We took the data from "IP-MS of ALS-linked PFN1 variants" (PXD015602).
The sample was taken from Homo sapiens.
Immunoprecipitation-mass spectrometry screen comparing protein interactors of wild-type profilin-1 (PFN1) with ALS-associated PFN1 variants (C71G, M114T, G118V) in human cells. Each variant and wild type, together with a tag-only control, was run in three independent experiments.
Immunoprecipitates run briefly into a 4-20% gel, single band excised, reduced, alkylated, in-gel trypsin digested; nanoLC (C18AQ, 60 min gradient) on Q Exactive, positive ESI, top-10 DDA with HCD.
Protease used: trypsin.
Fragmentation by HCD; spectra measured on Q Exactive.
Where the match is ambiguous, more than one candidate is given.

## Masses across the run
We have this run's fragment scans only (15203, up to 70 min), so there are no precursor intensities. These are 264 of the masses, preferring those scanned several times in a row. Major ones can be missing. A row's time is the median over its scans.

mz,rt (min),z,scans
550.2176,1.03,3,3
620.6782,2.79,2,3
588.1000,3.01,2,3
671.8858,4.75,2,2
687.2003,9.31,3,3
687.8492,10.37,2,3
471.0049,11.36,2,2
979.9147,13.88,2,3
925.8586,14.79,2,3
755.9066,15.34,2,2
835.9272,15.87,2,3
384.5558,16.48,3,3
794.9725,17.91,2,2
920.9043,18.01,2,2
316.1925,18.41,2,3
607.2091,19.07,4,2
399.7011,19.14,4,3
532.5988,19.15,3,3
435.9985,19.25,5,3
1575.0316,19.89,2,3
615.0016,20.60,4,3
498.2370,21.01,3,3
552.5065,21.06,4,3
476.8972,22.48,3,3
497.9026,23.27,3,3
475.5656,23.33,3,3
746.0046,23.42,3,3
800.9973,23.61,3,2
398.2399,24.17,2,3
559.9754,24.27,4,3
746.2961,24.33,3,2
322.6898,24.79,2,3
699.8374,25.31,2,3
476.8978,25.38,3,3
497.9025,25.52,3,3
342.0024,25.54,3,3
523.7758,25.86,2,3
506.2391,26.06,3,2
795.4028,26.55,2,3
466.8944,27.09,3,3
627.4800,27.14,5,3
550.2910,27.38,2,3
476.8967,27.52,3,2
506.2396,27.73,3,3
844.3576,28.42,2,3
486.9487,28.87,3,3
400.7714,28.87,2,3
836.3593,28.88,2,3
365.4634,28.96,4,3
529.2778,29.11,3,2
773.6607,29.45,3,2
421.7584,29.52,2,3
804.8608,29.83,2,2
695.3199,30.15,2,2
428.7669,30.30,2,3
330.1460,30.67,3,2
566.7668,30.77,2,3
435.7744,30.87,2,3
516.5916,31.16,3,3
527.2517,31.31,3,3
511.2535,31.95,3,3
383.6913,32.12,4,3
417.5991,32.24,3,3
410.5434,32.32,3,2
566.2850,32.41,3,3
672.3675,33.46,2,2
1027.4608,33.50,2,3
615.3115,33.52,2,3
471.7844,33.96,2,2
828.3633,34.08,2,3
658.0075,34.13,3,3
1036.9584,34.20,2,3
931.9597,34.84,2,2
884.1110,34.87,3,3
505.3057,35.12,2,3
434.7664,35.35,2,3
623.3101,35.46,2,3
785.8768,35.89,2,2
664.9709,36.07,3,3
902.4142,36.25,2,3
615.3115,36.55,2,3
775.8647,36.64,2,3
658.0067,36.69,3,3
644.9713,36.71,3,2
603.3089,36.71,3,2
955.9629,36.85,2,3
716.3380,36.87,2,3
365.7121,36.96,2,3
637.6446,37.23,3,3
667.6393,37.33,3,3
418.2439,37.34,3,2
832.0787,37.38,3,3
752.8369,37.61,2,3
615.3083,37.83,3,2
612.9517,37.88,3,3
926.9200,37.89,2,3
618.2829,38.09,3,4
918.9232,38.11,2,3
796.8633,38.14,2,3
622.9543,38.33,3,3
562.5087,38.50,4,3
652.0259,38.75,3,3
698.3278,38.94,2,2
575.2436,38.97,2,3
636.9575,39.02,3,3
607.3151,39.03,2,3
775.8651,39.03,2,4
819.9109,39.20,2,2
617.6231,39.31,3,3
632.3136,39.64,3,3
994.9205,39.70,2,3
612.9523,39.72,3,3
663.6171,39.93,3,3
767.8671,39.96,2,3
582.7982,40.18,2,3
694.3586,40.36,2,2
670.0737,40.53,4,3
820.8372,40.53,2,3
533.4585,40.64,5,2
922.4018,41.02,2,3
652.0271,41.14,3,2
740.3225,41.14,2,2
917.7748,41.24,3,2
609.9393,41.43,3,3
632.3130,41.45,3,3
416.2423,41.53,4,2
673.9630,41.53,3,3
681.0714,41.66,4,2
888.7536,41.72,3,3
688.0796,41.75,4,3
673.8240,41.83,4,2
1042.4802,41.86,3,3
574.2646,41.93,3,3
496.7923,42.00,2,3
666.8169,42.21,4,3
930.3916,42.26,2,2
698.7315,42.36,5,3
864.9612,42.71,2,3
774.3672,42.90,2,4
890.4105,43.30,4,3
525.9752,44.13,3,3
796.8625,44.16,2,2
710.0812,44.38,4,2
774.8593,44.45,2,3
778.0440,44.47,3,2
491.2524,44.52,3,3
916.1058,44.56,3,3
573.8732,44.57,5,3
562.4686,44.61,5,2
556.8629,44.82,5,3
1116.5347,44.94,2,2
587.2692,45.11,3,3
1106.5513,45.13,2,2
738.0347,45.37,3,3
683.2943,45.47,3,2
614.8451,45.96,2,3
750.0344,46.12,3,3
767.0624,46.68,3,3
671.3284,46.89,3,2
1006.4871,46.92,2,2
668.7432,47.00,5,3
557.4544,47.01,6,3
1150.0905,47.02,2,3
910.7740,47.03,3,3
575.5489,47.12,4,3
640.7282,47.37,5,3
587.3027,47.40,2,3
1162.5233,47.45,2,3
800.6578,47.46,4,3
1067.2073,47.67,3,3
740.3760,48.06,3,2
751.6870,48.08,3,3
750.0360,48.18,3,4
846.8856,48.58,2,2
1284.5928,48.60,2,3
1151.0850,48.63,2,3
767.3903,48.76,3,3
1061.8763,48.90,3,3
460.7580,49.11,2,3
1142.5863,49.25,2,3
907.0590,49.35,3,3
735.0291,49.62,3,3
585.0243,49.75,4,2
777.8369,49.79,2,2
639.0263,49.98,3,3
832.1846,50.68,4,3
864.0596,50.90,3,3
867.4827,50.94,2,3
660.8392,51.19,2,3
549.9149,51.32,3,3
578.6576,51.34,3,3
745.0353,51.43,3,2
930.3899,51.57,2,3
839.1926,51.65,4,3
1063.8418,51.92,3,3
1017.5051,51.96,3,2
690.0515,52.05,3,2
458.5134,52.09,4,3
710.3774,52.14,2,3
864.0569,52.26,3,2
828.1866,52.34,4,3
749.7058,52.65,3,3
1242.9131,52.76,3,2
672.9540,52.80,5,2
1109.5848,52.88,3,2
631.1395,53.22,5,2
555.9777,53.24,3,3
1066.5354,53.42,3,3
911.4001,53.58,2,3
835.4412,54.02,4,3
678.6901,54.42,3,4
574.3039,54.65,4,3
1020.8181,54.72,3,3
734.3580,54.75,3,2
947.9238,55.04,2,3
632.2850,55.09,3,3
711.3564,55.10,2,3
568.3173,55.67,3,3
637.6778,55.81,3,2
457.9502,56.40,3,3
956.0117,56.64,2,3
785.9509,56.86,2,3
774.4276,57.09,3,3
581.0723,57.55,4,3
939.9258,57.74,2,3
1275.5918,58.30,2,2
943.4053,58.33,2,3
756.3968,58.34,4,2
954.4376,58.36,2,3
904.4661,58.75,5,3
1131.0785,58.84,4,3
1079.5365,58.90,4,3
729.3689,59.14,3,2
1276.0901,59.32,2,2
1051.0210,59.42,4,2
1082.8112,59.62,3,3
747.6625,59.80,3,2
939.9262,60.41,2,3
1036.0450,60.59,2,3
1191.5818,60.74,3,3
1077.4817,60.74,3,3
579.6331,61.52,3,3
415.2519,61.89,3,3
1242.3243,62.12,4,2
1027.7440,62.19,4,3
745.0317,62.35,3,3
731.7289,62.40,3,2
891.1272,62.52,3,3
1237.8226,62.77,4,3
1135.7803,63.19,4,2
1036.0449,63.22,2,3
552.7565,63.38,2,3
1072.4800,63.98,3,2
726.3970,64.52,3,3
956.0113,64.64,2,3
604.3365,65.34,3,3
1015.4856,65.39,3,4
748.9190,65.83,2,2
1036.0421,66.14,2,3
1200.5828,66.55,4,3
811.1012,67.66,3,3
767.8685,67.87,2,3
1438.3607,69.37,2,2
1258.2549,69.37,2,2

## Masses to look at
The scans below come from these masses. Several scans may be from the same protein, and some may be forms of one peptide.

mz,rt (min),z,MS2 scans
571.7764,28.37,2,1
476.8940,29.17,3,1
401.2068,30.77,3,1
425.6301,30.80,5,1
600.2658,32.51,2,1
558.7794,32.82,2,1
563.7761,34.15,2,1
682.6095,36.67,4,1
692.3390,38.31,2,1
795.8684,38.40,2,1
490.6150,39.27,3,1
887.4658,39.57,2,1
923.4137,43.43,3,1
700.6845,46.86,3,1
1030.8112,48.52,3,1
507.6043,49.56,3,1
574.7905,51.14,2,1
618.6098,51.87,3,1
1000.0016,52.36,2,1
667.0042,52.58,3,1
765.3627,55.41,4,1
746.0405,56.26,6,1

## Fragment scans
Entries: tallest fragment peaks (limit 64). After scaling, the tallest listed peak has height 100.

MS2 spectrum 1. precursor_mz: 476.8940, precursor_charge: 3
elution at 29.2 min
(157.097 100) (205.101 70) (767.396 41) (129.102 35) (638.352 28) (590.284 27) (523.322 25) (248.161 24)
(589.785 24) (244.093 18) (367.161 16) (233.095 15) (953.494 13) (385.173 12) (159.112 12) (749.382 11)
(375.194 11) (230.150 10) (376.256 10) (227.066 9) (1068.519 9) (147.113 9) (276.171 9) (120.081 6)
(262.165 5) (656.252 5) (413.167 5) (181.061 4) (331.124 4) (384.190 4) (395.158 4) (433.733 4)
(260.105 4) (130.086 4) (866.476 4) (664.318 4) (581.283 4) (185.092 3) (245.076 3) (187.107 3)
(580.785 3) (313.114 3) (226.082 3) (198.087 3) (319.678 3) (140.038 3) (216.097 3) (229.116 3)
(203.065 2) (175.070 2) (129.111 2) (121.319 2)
Matched peaks: y1 +K (147.113); y2 +T (248.161); y3 +K (376.256); y4 +F (523.322); y4++ (262.165); y5 +D (638.352); y5++ (319.678); y6 +E (767.396); y7++ +V (433.733); y8 +S (953.494); y9 +D (1068.519); y11++ +MQ (664.318); b2 +TM (233.095); y1-H2O (129.102); y1-NH3 (130.086); y2-H2O (230.150); y6-H2O (749.382); y6-H2O++ (375.194); y10-H2O++ (589.785); y10-NH3++ (590.284); a2 (205.101); internal-SV-CO (159.112); internal-DS-CO (175.070); internal-SV (187.107); internal-DS (203.065); internal-QD-CO (216.097); internal-ED-H2O (227.066); internal-VE (229.116); internal-QD (244.093); internal-ED (245.076); internal-MQ (260.105); internal-FK (276.171); internal-QDS-H2O (313.114); internal-QDS (331.124); imm. F (120.081)
Peptide call: TMQDSVEDFKTK
Estimated confidence: firm, 99%
Protein: Keratin, type II cytoskeletal 4 (KRT4, P19013) (or a close relative)

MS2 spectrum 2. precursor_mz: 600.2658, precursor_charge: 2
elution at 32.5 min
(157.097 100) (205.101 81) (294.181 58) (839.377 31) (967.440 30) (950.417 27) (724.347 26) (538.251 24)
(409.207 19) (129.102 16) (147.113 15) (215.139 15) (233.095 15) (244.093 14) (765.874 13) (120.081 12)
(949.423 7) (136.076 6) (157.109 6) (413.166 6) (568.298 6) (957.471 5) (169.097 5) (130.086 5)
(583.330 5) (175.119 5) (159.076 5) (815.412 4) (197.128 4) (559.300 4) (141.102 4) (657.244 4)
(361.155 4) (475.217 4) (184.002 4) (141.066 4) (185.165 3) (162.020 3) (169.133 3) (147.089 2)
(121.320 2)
Against scan 1, the neutral mass is about 229.14 Da lighter. The peaks in common include that scan's b2 and y1. Moved by the same mass: that scan's y4 to 294.181 (y2 here), y5 to 409.207 (y3 here), y6 to 538.251 (y4 here), y8 to 724.347 (y6 here), y9 to 839.377 (y7 here).
Matched peaks: y1 +K (147.113); y2 +F (294.181); y3 +D (409.207); y4 +E (538.251); y6 +SV (724.347); y7 +D (839.377); y8 +Q (967.440); b2 +TM (233.095); b3 +Q (361.155); y1-H2O (129.102); y1-NH3 (130.086); y8-H2O (949.423); y8-NH3 (950.417); y8-H2O++ (475.217); a2 (205.101); internal-QD (244.093); imm. F (120.081)
Peptide call: TMQDSVEDFK
Estimated confidence: firm, 99%
Protein: Keratin, type II cytoskeletal 4 (KRT4, P19013) (or a close relative)

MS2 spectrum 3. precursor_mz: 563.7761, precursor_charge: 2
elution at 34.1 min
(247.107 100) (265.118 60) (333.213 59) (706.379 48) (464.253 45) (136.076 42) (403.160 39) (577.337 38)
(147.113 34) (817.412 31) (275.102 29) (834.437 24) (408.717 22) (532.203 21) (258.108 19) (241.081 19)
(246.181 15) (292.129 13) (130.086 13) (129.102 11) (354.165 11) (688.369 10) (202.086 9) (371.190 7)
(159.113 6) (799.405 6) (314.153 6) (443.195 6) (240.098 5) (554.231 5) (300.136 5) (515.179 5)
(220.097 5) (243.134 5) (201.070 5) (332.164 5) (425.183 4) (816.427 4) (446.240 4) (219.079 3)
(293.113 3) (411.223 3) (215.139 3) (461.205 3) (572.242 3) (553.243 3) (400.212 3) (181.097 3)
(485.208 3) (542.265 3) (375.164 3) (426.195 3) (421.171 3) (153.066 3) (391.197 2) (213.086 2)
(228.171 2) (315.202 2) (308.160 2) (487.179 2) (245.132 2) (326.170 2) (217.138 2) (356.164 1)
Matched peaks: y1 +K (147.113); y2 +V (246.181); y3 +S (333.213); y4 +M (464.253); y5 +L (577.337); y6 +E (706.379); y7 +Q (834.437); b2 +EY (293.113); b3 +Q (421.171); y1-H2O (129.102); y1-NH3 (130.086); y2-H2O (228.171); y3-H2O (315.202); y4-H2O (446.240); y6-H2O (688.369); y7-H2O (816.427); y7-NH3 (817.412); y7-H2O++ (408.717); b2-H2O (275.102); b3-H2O (403.160); b4-H2O (532.203); a2 (265.118); internal-MS-H2O (201.070); internal-EL-CO (215.139); internal-LM-CO (217.138); internal-MS (219.079); internal-QE-H2O (240.098); internal-EL (243.134); internal-LM (245.132); internal-QE (258.108); internal-YQ (292.129); internal-LMS-H2O (314.153); internal-LMS (332.164); internal-QEL (371.190); internal-ELMS (461.205); imm. Y (136.076)
Peptide call: EYQELMSVK
Estimated confidence: firm, 99%
Protein: Keratin, type II cytoskeletal 7 (KRT7, P08729) (or a close relative)

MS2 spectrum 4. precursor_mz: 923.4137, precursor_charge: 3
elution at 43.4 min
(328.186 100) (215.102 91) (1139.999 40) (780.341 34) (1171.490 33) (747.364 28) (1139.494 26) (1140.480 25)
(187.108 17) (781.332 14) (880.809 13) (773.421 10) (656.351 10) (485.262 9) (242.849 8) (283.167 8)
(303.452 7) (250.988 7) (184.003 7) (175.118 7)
Matched peaks: y1 +R (175.118); y6 (656.351); y20++ (1171.490); b2 +DV (215.102); b3 +L (328.186); y20-CH4SO++ (1139.494); a2 (187.108); y20-CH4SO++ isotope (1139.999)
Peptide call: DVLVPDYGM[Oxidation]SNLTAC[Carbamidomethyl]NWC[Carbamidomethyl]HGTSVR
Estimated confidence: tentative, 60%
Other possibilities: other [tentative, 40%]
Protein: Deubiquitinating protein VCPIP1 (VCPIP1, Q96JH7), if the peptide is right

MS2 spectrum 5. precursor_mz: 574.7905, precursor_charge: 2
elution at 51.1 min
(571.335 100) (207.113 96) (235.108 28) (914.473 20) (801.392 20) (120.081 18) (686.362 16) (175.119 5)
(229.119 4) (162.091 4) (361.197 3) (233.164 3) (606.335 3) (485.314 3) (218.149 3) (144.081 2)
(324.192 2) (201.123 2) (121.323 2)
Matched peaks: y1 +R (175.119); y2 +W (361.197); y4 +PI (571.335); y5 +D (686.362); y6 +D (801.392); y7 +L (914.473); b2 +SF (235.108); a2 (207.113); internal-LD-CO (201.123); internal-LD (229.119); imm. F (120.081)
Peptide call: SFLDDPIWR
Estimated confidence: firm, 99%
Protein: Cytoplasmic FMR1-interacting protein 1 (CYFIP1, Q7L576)

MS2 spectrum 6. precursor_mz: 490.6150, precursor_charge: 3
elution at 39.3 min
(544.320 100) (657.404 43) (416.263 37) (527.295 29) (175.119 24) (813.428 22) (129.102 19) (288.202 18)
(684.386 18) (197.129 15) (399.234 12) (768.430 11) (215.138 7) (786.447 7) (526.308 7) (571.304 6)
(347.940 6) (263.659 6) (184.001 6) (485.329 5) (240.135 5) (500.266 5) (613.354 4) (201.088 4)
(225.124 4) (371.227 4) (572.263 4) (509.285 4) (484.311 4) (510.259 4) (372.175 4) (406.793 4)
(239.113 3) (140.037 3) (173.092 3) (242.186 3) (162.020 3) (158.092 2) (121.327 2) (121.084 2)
Matched peaks: y1 +R (175.119); y2 +L (288.202); y3 +Q (416.263); y4 +Q (544.320); y5 +I (657.404); y6 +E (786.447); b2 +IK (242.186); b3 +E (371.227); b4 +L (484.311); b5 +E (613.354); b6 +A (684.386); b7 +E (813.428); y1-NH3 (158.092); y3-NH3 (399.234); y4-H2O (526.308); y4-NH3 (527.295); y6-H2O (768.430); internal-EA-CO (173.092); internal-EA (201.088); internal-ELE (372.175)
Peptide call: IKELEAEIQQLR
Estimated confidence: firm, 98%
Protein: Protein diaphanous homolog 2 (DIAPH2, O60879)

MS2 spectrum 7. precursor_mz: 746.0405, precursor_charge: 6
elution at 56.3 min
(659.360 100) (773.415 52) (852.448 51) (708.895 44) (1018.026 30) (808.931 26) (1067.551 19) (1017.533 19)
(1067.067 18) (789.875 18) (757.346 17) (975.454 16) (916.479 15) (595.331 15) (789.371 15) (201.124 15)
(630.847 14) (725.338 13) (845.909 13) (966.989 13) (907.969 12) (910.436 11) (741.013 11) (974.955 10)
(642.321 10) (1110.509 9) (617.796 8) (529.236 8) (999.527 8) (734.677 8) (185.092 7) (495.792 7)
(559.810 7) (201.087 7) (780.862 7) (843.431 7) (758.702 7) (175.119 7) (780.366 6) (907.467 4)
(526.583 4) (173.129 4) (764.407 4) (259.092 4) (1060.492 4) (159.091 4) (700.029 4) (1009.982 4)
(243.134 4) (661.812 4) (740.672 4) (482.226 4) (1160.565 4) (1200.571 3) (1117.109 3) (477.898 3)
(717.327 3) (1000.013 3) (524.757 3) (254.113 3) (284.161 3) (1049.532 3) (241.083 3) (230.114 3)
Matched peaks: -
Peptide call: no peptide assigned

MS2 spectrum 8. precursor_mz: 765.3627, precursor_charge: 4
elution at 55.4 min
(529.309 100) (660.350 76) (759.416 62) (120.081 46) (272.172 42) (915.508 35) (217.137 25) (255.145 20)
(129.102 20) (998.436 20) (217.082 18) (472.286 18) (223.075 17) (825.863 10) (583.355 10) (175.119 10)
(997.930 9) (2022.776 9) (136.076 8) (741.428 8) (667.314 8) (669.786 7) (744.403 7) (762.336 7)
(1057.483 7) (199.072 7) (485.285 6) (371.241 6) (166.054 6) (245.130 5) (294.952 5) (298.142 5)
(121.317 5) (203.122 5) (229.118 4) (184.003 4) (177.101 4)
Matched peaks: y1 +R (175.119); y2 +P (272.172); y3 +V (371.241); y4 +T (472.286); y5 +G (529.309); y6 +M (660.350); y7 +V (759.416); y9 +GV (915.508); b2 +ML (245.130); y2-NH3 (255.145); a2 (217.137); internal-SE-H2O (199.072); internal-SE (217.082); internal-DL (229.118); imm. F (120.081); imm. Y (136.076)
Peptide call: MLSELKDEYDDLAESEQFGVVMGTVPR
Estimated confidence: good, 90%
Protein: Protein diaphanous homolog 1 (DIAPH1, O60610)

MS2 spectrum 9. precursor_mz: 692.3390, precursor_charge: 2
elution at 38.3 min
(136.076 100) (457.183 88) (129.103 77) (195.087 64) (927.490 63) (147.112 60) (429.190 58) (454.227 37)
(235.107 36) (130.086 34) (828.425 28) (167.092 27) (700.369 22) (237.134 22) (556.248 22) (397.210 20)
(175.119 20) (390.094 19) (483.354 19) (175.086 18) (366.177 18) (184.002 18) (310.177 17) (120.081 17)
Matched peaks: y1 +K (147.112); y2 +Y (310.177); y3 +S (397.210); y4 +G (454.227); y6 +FV (700.369); y7 +Q (828.425); y8 +V (927.490); b4 (457.183); b5 +V (556.248); y1-H2O (129.103); y1-NH3 (130.086); a2 (235.107); a4 (429.190); internal-GH-CO (167.092); internal-GH (195.087); internal-HV (237.134); imm. F (120.081); imm. Y (136.076)
Peptide call: DFGHVQFVGSYK
Estimated confidence: firm, 99%
Protein: EGF-like repeat and discoidin I-like domain-containing protein 3 (EDIL3, O43854)

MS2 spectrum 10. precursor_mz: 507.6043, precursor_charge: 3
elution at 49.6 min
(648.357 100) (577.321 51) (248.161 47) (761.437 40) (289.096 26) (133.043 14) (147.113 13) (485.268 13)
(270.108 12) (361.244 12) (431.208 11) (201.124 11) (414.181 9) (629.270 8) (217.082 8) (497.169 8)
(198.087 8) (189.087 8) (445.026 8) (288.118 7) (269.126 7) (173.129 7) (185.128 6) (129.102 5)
Matched peaks: y1 +K (147.113); y2 +T (248.161); y3 +L (361.244); y5 +SE (577.321); y6 +A (648.357); y7 +L (761.437); b3 +AGC[Carbamidomethyl] (289.096); y1-H2O (129.102); b7-H2O (629.270); internal-VT-CO (173.129); internal-LA (185.128); internal-TS (189.087); internal-VT (201.124); internal-SE (217.082); internal-ASE-H2O (270.108); internal-ASE (288.118); imm. C(cam) (133.043)
Peptide call: AGC[Carbamidomethyl]AVTSLLASELTK
Estimated confidence: firm, 99%
Protein: Protein diaphanous homolog 1 (DIAPH1, O60610)

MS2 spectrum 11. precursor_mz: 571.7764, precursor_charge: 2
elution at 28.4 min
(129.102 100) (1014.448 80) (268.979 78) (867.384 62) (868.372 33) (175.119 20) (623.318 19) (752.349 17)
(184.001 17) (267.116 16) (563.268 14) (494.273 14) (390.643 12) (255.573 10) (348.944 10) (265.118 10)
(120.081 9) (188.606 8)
Matched peaks: y1 +R (175.119); y4 +FTA (494.273); y5 +E (623.318); y6 +E (752.349); y7 +D (867.384); y8 +F (1014.448); prec-NH3++ (563.268); imm. F (120.081)
Peptide call: KFDEEFTAR
Estimated confidence: firm, 99%
Protein: Protein diaphanous homolog 2 (DIAPH2, O60879)

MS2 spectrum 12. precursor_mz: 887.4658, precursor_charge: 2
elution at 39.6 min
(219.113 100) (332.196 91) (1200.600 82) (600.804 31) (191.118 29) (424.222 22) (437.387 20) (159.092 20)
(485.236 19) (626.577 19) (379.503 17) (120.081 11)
Matched peaks: y4 (424.222); y11 (1200.600); y11++ (600.804); b2 +AF (219.113); b3 +L (332.196); a2 (191.118); imm. F (120.081)
Peptide call: AFLIEPEHVNTVGYGK
Estimated confidence: good, 90%
Protein: Deubiquitinating protein VCPIP1 (VCPIP1, Q96JH7)

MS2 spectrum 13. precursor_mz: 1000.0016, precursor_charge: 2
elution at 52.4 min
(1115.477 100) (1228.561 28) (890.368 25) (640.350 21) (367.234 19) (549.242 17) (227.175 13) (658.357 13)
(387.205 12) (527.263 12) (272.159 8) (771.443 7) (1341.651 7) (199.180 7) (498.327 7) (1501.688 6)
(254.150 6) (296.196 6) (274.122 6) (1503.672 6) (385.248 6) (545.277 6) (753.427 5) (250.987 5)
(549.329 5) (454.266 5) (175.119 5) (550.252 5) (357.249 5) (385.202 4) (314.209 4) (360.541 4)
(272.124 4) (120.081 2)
Matched peaks: y1 +R (175.119); y4 +MNE (549.242); y7 +PED (890.368); y9 +PQ (1115.477); y10 +L (1228.561); y11 +I (1341.651); y12 +C[Carbamidomethyl] (1501.688); b2 +LL (227.175); b3 +S (314.209); b4 +A (385.248); b5 +L (498.327); b6 +C[Carbamidomethyl] (658.357); b7 +I (771.443); b3-H2O (296.196); b4-H2O (367.234); b6-H2O (640.350); b7-H2O (753.427); a2 (199.180); a4 (357.249); internal-LSA-H2O (254.150); internal-LSA (272.159); internal-LC[Carbamidomethyl] (274.122); internal-LC[Carbamidomethyl]I (387.205)
Peptide call: LLSALC[Carbamidomethyl]ILPQPEDMNER
Estimated confidence: firm, 99%
Protein: Protein diaphanous homolog 1 (DIAPH1, O60610)

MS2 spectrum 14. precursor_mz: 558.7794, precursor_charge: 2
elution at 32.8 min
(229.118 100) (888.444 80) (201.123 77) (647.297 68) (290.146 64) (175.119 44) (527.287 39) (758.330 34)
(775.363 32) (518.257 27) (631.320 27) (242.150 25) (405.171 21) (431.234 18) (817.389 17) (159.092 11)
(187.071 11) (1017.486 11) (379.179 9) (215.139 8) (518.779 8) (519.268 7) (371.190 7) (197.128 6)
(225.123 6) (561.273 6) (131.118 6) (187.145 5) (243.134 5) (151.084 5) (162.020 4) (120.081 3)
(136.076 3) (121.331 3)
Matched peaks: y1 +R (175.119); y2 +D (290.146); y3 +N[Deamidated] (405.171); y4 +L (518.257); y5 +E (647.297); y6 +Q (775.363); y7 +L (888.444); y8 +E (1017.486); b2 +VE (229.118); y6-NH3 (758.330); y6-H2O++ (379.179); a2 (201.123); internal-EL-CO (215.139); internal-EL-H2O (225.123); internal-LQ (242.150); internal-EL (243.134); internal-ELQ (371.190)
Peptide call: VELQELN[Deamidated]DR
Estimated confidence: firm, 99%
Protein: Vimentin (VIM, P08670) (or a close relative)

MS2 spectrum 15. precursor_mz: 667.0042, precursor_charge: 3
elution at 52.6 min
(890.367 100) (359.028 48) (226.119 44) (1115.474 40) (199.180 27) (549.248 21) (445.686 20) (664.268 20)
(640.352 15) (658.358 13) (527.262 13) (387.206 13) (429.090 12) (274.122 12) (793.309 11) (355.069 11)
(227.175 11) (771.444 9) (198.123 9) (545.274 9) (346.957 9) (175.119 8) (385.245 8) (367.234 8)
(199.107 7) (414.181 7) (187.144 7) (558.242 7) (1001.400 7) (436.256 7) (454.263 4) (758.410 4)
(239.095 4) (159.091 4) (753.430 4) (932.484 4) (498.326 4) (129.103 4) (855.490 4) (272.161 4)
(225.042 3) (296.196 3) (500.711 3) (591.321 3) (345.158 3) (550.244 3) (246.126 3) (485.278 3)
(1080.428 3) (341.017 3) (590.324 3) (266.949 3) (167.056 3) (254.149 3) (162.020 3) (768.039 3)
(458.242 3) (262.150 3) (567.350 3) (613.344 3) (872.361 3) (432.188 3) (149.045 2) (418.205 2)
Same neutral mass as scan 13, at another charge and at about the same time. The peaks in common include scan 13's b4, b5, b6, b7, y1, y4, y7 and y9.
Matched peaks: y1 +R (175.119); y3 +NE (418.205); y4 +M (549.248); y5 +D (664.268); y6 +E (793.309); y7 +P (890.367); y7++ (445.686); y9 +PQ (1115.474); y9++ (558.242); b2 +LL (227.175); b4 +SA (385.245); b5 +L (498.326); b6 +C[Carbamidomethyl] (658.358); b7 +I (771.444); y7-H2O (872.361); y8-NH3 (1001.400); y8-H2O++ (500.711); b3-H2O (296.196); b4-H2O (367.234); b6-H2O (640.352); b7-H2O (753.430); a2 (199.180); internal-PQ-CO (198.123); internal-PQ (226.119); internal-LC[Carbamidomethyl]-CO (246.126); internal-LSA-H2O (254.149); internal-LSA (272.161); internal-LC[Carbamidomethyl] (274.122); internal-ALC[Carbamidomethyl] (345.158); internal-LC[Carbamidomethyl]I (387.206); internal-SALC[Carbamidomethyl] (432.188); internal-LPQP (436.256); internal-ALC[Carbamidomethyl]I (458.242)
Peptide call: LLSALC[Carbamidomethyl]ILPQPEDMNER
Estimated confidence: firm, 99%
Protein: Protein diaphanous homolog 1 (DIAPH1, O60610)

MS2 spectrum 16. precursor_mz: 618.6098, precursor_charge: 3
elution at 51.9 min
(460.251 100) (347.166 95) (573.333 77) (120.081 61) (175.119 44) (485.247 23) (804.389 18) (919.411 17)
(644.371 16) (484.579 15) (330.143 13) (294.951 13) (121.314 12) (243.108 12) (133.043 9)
Matched peaks: y1 +R (175.119); y3 +GD (347.166); y4 +L (460.251); y5 +L (573.333); y6 +A (644.371); y3-NH3 (330.143); internal-NQ (243.108); imm. F (120.081); imm. C(cam) (133.043)
Peptide call: DMNQGELFDC[Carbamidomethyl]ALLGDR
Estimated confidence: good, 90%
Protein: Deubiquitinating protein VCPIP1 (VCPIP1, Q96JH7)

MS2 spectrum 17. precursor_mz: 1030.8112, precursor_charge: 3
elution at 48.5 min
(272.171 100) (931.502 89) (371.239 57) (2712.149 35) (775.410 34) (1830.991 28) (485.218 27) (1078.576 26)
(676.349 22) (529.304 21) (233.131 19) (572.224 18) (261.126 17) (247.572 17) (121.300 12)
Against scan 8, this peptide measures about 31.99 Da heavier. Shared peaks include scan 8's y2, y3 and y5.
Matched peaks: y2 +PR (272.171); y3 +V (371.239); y5 +GT (529.304); y6 +M[Oxidation] (676.349); y7 +V (775.410); y9 +GV (931.502); y10 +F (1078.576); b2 +M[Oxidation]L (261.126); a2 (233.131)
Peptide call: M[Oxidation]LSELKDEYDDLAESEQFGVVM[Oxidation]GTVPR
Estimated confidence: good, 90%
Protein: Protein diaphanous homolog 1 (DIAPH1, O60610)

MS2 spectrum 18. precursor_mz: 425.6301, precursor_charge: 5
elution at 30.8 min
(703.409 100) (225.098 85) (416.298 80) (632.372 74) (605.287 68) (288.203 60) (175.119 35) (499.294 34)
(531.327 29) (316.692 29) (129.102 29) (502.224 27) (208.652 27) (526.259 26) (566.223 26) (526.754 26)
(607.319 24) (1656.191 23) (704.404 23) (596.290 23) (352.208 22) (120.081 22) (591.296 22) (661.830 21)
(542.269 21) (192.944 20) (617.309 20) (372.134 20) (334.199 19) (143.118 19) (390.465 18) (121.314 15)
Matched peaks: y3 +LRK (416.298); y3++ (208.652); y4 +D (531.327); y5 +T (632.372); y5++ (316.692); y6 +A (703.409); y6++ (352.208); b12++ (661.830); y1-H2O (129.102); b11-H2O++ (617.309); internal-SHM[Oxidation] (372.134)
Peptide call: ISHM[Oxidation]PSRPELSAVATDLRK
Estimated confidence: good, 90%
Protein: Rho-related GTP-binding protein RhoE (RND3, P61587)

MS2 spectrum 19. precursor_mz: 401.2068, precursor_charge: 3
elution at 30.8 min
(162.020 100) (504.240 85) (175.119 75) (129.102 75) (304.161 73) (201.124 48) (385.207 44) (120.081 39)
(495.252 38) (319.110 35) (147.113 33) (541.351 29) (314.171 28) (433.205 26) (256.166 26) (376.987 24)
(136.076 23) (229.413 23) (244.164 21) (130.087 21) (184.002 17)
Matched peaks: y1 +R (175.119); y2 +E (304.161); y3 +E (433.205); y4 +A (504.240); b3 +LEA (314.171); b4 +A (385.207); internal-AAI (256.166)
Peptide call: LEAAIAEAEER
Estimated confidence: firm, 99%
Protein: Keratin, type II cytoskeletal 7 (KRT7, P08729) (or a close relative)

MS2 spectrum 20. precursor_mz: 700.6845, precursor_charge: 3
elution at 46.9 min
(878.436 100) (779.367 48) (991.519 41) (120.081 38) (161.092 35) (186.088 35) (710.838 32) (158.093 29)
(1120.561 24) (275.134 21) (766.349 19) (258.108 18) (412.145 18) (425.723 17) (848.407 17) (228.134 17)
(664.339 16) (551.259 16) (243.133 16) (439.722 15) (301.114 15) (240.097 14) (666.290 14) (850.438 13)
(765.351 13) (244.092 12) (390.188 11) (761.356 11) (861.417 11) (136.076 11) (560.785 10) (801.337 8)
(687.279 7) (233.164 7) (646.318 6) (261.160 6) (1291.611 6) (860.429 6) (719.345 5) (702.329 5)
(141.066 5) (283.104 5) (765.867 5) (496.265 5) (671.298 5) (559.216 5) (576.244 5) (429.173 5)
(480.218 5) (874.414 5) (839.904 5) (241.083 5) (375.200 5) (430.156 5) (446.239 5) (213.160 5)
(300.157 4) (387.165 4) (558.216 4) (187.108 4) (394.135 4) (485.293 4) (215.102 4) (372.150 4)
Matched peaks: b3 +M[Oxidation]KN (390.188); b6 +KTC[Carbamidomethyl] (779.367); b7 +V (878.436); b7++ (439.722); b8 +L (991.519); b8++ (496.265); y1-NH3 (158.093); b6-H2O (761.356); b7-H2O (860.429); b7-NH3 (861.417); a7 (850.438); imm. F (120.081)
Peptide call: M[Oxidation]KNKTC[Carbamidomethyl]VLVC[Carbamidomethyl]VSVFGGER
Estimated confidence: good, 90%
Protein: Isoform 3 of Cytochrome P450 26B1 (CYP26B1, Q9NR63-3)

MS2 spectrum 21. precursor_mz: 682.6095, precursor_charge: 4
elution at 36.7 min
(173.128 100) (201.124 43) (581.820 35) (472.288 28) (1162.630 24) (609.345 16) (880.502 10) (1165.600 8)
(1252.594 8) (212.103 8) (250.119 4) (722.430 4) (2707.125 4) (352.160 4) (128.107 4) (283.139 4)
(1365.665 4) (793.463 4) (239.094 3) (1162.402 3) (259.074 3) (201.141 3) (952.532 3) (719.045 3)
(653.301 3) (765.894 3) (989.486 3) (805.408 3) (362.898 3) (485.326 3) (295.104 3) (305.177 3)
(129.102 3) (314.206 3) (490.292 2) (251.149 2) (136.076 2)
Matched peaks: y4 (472.288); y5 +H (609.345); y5++ (305.177); y6 +L (722.430); y7 +A (793.463); y8 +S (880.502); y11 +PNA (1162.630); y11++ (581.820); y23+++ (805.408); b2 +TV (201.124); b3 +L (314.206); a2 (173.128); internal-PN (212.103); internal-LH (251.149); internal-PNA (283.139)
Peptide call: TVLSSSLNNHPQTSVPNASALHPSLR
Estimated confidence: good, 90%
Protein: CREB-regulated transcription coactivator 3 (CRTC3, Q6UUV7)

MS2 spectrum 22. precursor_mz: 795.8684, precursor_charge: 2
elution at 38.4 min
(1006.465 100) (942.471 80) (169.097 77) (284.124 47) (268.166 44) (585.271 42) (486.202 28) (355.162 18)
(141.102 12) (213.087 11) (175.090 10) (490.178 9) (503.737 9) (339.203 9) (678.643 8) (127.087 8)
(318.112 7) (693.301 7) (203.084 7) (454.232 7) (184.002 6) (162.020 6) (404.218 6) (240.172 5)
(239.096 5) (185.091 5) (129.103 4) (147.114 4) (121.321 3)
Matched peaks: y1 +K (147.114); y4 +DAA (404.218); y9 (1006.465); y9++ (503.737); b2 +AM (203.084); b3 +D (318.112); b5 +PA (486.202); b6 +V (585.271); y1-H2O (129.103); y9-CH4SO (942.471); a2 (175.090); internal-PAV (268.166); internal-DPA (284.124); internal-PNM[Oxidation]M (490.178)
Peptide call: AMDPAVPNM[Oxidation]MIDAAK
Estimated confidence: tentative, 45%
Other possibilities: AMDPAVPNMM[Oxidation]IDAAK [tentative, 45%]
Same sequence; the site is what is uncertain.
Protein: Protein diaphanous homolog 1 (DIAPH1, O60610)

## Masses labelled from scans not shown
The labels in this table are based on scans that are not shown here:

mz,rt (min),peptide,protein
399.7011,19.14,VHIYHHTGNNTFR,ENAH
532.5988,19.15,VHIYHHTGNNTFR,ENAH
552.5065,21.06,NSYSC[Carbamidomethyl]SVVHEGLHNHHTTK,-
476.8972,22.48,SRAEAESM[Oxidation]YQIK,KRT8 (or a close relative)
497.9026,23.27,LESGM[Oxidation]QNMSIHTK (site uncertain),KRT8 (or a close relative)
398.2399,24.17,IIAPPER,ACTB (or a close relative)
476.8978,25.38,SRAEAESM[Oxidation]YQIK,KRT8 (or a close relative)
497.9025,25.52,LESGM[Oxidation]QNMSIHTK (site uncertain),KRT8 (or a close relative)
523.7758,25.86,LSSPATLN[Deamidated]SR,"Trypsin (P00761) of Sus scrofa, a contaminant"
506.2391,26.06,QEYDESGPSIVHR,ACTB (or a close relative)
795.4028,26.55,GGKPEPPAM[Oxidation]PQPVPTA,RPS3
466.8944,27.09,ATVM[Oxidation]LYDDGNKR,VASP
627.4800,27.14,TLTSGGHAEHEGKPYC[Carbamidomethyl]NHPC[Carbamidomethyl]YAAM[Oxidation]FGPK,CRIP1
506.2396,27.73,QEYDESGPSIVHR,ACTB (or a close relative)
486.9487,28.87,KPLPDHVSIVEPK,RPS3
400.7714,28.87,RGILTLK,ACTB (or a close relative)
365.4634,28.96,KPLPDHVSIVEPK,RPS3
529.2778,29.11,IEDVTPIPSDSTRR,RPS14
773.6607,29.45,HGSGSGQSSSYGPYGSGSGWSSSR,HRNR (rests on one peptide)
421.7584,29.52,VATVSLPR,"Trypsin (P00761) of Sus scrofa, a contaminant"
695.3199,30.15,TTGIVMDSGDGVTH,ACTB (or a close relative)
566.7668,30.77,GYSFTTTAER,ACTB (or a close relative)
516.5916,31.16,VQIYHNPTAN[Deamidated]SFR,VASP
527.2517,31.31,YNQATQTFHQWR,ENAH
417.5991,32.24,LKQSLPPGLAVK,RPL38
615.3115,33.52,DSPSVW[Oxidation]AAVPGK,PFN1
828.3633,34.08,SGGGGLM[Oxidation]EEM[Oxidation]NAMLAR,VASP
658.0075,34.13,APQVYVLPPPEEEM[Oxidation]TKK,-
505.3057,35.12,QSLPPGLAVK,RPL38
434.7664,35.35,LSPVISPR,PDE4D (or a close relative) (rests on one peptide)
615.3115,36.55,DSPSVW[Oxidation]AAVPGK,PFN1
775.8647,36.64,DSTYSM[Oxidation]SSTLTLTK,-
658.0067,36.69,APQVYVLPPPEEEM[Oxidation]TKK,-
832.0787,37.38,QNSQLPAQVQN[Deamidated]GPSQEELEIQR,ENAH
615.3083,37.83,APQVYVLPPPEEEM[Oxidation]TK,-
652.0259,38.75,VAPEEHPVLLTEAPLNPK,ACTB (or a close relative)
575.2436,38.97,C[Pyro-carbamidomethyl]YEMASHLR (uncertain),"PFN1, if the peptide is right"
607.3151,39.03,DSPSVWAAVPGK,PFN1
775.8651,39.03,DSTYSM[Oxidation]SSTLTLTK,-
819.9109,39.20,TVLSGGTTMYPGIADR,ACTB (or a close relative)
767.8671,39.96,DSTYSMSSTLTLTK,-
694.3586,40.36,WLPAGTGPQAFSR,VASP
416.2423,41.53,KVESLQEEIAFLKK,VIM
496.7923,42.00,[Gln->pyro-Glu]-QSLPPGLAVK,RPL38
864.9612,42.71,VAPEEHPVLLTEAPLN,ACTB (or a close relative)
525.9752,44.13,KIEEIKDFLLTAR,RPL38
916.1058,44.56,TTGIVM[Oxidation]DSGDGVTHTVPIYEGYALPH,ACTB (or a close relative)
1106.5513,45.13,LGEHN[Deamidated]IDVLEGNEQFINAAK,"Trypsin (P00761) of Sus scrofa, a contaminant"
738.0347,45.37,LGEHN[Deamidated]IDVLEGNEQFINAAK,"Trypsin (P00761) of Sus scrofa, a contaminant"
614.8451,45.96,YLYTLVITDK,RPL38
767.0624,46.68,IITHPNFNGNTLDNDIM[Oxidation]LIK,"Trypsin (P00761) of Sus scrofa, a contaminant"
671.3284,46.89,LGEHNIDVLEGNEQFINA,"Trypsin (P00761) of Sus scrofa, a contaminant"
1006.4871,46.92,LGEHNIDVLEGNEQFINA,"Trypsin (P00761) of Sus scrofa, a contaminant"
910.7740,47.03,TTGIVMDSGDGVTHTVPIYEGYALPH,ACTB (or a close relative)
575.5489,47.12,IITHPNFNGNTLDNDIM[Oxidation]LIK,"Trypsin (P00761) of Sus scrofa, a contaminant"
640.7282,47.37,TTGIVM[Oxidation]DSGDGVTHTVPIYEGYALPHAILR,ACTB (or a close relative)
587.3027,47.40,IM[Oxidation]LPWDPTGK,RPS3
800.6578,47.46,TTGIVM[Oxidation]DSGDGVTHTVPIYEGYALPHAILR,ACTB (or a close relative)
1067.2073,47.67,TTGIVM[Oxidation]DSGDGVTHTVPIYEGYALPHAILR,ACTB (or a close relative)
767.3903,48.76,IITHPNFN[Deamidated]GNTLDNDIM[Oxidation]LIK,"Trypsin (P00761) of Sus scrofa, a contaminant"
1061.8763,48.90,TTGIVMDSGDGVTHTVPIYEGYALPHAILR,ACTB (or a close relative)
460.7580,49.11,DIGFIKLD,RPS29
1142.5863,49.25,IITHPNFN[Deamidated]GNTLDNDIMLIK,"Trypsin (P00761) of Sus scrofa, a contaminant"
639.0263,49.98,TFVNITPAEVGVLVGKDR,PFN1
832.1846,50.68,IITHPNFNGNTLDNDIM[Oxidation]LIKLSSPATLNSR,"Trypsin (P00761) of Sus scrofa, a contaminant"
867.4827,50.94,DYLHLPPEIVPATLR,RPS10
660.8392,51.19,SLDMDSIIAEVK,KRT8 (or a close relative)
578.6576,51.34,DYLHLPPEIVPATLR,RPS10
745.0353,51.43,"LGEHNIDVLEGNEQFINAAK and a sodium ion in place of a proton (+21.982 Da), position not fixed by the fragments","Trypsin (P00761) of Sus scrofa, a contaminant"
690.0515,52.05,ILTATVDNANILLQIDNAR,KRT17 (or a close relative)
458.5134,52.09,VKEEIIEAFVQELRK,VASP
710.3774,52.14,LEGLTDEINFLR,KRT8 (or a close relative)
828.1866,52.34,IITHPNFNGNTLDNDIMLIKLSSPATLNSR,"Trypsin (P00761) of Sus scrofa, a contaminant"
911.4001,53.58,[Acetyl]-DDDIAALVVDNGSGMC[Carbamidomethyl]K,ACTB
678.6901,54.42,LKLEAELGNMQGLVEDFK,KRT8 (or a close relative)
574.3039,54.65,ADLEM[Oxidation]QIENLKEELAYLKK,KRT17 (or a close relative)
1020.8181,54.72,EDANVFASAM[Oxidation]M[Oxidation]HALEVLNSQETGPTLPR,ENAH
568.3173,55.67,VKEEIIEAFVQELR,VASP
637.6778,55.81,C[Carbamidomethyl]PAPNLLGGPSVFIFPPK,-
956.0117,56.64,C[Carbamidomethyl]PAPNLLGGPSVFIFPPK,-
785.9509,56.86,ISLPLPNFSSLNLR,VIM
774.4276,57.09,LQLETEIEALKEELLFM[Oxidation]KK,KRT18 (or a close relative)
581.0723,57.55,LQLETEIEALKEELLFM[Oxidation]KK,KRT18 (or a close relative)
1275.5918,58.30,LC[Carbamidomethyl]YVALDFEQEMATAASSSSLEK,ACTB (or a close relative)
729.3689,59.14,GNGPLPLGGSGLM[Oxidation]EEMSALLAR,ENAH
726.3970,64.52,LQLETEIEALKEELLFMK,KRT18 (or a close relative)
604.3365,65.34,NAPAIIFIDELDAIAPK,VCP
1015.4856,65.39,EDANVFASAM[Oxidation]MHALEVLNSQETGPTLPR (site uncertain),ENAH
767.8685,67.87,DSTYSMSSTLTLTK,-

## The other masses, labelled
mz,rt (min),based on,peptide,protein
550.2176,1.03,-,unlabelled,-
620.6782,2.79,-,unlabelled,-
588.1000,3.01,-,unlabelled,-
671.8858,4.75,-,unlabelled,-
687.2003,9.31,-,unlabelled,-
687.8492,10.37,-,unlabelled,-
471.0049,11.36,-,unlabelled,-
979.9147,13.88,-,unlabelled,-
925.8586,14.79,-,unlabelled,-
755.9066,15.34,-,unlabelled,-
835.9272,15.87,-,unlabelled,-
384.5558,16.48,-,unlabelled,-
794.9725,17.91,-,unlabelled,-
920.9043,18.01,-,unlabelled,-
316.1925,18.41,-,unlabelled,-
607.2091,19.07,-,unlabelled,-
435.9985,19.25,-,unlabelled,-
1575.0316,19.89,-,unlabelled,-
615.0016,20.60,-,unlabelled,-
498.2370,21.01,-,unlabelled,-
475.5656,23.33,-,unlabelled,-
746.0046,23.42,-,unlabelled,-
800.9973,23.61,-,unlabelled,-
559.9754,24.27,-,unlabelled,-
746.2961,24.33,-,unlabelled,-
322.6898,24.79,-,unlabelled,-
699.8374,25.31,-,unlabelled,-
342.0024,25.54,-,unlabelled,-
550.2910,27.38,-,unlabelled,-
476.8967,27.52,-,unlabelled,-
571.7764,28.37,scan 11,KFDEEFTAR,DIAPH2
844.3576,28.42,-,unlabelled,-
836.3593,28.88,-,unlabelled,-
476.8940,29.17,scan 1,TMQDSVEDFKTK,KRT4 (or a close relative)
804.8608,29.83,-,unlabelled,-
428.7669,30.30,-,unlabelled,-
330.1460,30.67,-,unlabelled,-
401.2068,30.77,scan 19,LEAAIAEAEER,KRT7 (or a close relative)
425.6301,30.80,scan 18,ISHM[Oxidation]PSRPELSAVATDLRK,RND3
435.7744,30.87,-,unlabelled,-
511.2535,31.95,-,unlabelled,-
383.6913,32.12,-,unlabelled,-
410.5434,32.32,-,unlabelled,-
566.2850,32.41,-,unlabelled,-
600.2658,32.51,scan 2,TMQDSVEDFK,KRT4 (or a close relative)
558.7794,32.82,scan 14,VELQELN[Deamidated]DR,VIM (or a close relative)
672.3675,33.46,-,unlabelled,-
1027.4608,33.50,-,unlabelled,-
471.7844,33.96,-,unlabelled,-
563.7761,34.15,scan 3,EYQELMSVK,KRT7 (or a close relative)
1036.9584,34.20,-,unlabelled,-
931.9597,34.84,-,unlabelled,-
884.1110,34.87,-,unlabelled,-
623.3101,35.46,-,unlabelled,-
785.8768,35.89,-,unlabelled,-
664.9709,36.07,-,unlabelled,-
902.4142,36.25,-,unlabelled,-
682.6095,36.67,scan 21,TVLSSSLNNHPQTSVPNASALHPSLR,CRTC3
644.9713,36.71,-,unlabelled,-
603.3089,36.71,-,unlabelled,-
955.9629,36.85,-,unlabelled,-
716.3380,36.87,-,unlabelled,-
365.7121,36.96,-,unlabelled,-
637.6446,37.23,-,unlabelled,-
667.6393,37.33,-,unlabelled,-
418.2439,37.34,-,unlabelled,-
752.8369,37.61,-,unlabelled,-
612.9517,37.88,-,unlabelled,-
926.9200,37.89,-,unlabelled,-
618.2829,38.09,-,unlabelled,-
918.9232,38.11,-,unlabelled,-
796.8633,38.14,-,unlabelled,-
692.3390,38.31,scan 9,DFGHVQFVGSYK,EDIL3
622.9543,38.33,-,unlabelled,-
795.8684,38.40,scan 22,AMDPAVPNM[Oxidation]MIDAAK (site uncertain),DIAPH1
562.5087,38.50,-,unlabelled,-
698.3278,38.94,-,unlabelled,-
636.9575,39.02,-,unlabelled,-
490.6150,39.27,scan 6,IKELEAEIQQLR,DIAPH2
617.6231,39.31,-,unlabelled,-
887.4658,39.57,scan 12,AFLIEPEHVNTVGYGK,VCPIP1
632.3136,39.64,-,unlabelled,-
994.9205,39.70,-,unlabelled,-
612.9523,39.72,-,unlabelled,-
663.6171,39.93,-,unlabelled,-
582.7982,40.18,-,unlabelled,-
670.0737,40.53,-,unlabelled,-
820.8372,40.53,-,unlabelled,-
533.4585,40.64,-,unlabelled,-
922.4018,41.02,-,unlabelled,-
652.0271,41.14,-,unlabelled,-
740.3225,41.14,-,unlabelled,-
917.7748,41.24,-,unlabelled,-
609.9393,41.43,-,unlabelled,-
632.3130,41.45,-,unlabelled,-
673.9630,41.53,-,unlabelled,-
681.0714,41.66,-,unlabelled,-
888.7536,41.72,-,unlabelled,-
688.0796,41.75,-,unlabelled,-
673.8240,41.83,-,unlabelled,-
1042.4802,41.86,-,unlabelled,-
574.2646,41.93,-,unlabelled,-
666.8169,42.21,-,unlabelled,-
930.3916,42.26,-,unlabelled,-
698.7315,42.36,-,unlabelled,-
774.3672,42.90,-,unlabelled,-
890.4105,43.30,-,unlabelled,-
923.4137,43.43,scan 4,DVLVPDYGM[Oxidation]SNLTAC[Carbamidomethyl]NWC[Carbamidomethyl]HGTSVR (uncertain),"VCPIP1, if the peptide is right"
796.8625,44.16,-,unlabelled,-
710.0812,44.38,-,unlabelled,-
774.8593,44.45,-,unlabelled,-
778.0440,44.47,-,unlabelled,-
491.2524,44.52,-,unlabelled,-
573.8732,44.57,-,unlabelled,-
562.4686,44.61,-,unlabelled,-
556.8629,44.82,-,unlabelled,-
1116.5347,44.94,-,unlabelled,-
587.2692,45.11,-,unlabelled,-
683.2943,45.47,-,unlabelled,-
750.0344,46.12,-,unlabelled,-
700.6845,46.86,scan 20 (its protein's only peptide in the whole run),M[Oxidation]KNKTC[Carbamidomethyl]VLVC[Carbamidomethyl]VSVFGGER,CYP26B1 (rests on one peptide)
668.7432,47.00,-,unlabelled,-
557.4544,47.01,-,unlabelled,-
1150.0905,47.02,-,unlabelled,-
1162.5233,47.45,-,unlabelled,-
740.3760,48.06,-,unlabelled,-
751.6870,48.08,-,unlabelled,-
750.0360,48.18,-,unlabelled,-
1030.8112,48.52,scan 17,M[Oxidation]LSELKDEYDDLAESEQFGVVM[Oxidation]GTVPR,DIAPH1
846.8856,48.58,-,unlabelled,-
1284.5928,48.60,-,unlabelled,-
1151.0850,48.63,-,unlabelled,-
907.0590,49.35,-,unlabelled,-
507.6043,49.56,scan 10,AGC[Carbamidomethyl]AVTSLLASELTK,DIAPH1
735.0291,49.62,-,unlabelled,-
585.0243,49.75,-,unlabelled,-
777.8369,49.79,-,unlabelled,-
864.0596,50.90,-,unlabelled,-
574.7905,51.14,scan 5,SFLDDPIWR,CYFIP1
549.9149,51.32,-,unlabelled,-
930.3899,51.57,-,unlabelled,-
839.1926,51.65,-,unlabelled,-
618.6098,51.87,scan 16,DMNQGELFDC[Carbamidomethyl]ALLGDR,VCPIP1
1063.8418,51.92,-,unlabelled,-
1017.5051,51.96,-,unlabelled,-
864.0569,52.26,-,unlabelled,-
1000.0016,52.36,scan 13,LLSALC[Carbamidomethyl]ILPQPEDMNER,DIAPH1
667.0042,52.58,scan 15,LLSALC[Carbamidomethyl]ILPQPEDMNER,DIAPH1
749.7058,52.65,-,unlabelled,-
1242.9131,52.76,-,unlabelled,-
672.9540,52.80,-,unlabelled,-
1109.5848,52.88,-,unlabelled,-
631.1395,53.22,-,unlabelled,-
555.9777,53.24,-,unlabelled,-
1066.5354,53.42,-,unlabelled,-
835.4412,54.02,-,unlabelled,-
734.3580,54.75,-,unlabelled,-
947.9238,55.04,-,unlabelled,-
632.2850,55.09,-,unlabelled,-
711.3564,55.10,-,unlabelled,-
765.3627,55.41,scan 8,MLSELKDEYDDLAESEQFGVVMGTVPR,DIAPH1
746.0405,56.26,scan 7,unlabelled,-
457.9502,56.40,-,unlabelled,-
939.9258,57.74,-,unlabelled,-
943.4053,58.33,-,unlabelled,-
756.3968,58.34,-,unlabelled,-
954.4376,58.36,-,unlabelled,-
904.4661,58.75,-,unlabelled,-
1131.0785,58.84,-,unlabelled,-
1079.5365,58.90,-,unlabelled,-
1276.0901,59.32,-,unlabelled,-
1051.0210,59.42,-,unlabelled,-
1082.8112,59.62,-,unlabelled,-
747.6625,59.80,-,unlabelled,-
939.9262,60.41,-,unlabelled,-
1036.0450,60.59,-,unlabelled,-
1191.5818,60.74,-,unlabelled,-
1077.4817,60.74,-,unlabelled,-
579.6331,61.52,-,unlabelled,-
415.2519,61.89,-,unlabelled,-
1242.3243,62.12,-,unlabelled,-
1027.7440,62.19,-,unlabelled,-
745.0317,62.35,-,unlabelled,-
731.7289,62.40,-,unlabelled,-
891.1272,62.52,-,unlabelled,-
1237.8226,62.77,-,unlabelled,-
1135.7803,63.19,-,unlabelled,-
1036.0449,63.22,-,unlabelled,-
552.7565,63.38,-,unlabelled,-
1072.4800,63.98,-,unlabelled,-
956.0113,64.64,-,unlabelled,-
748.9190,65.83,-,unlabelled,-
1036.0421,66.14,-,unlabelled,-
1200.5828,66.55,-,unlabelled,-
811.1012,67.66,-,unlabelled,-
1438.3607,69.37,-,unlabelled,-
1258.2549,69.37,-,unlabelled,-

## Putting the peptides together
- Scans 1 and 2: 2 peptides of Keratin, type II cytoskeletal 4 (KRT4, P19013). These scans cover residues 215-226 of its 520 residues.
- Scans 3 and 19: 2 peptides of Keratin, type II cytoskeletal 7 (KRT7, P08729). These scans cover residues 332-342 and 374-382 of its 469 residues. 1 of the peptides could also come from a close relative.
- Scans 6 and 11: 2 peptides of Protein diaphanous homolog 2 (DIAPH2, O60879). These scans cover residues 503-511 and 525-536 of its 1101 residues.
- Scans 8, 10, 13, 15, 17 and 22: 4 peptides of Protein diaphanous homolog 1 (DIAPH1, O60610). These scans cover residues 247-278, 906-932 and 1225-1239 of its 1272 residues.
- Scans 12 and 16: 2 peptides of Deubiquitinating protein VCPIP1 (VCPIP1, Q96JH7). These scans cover residues 151-182 of its 1222 residues. Scan 4 may belong here too.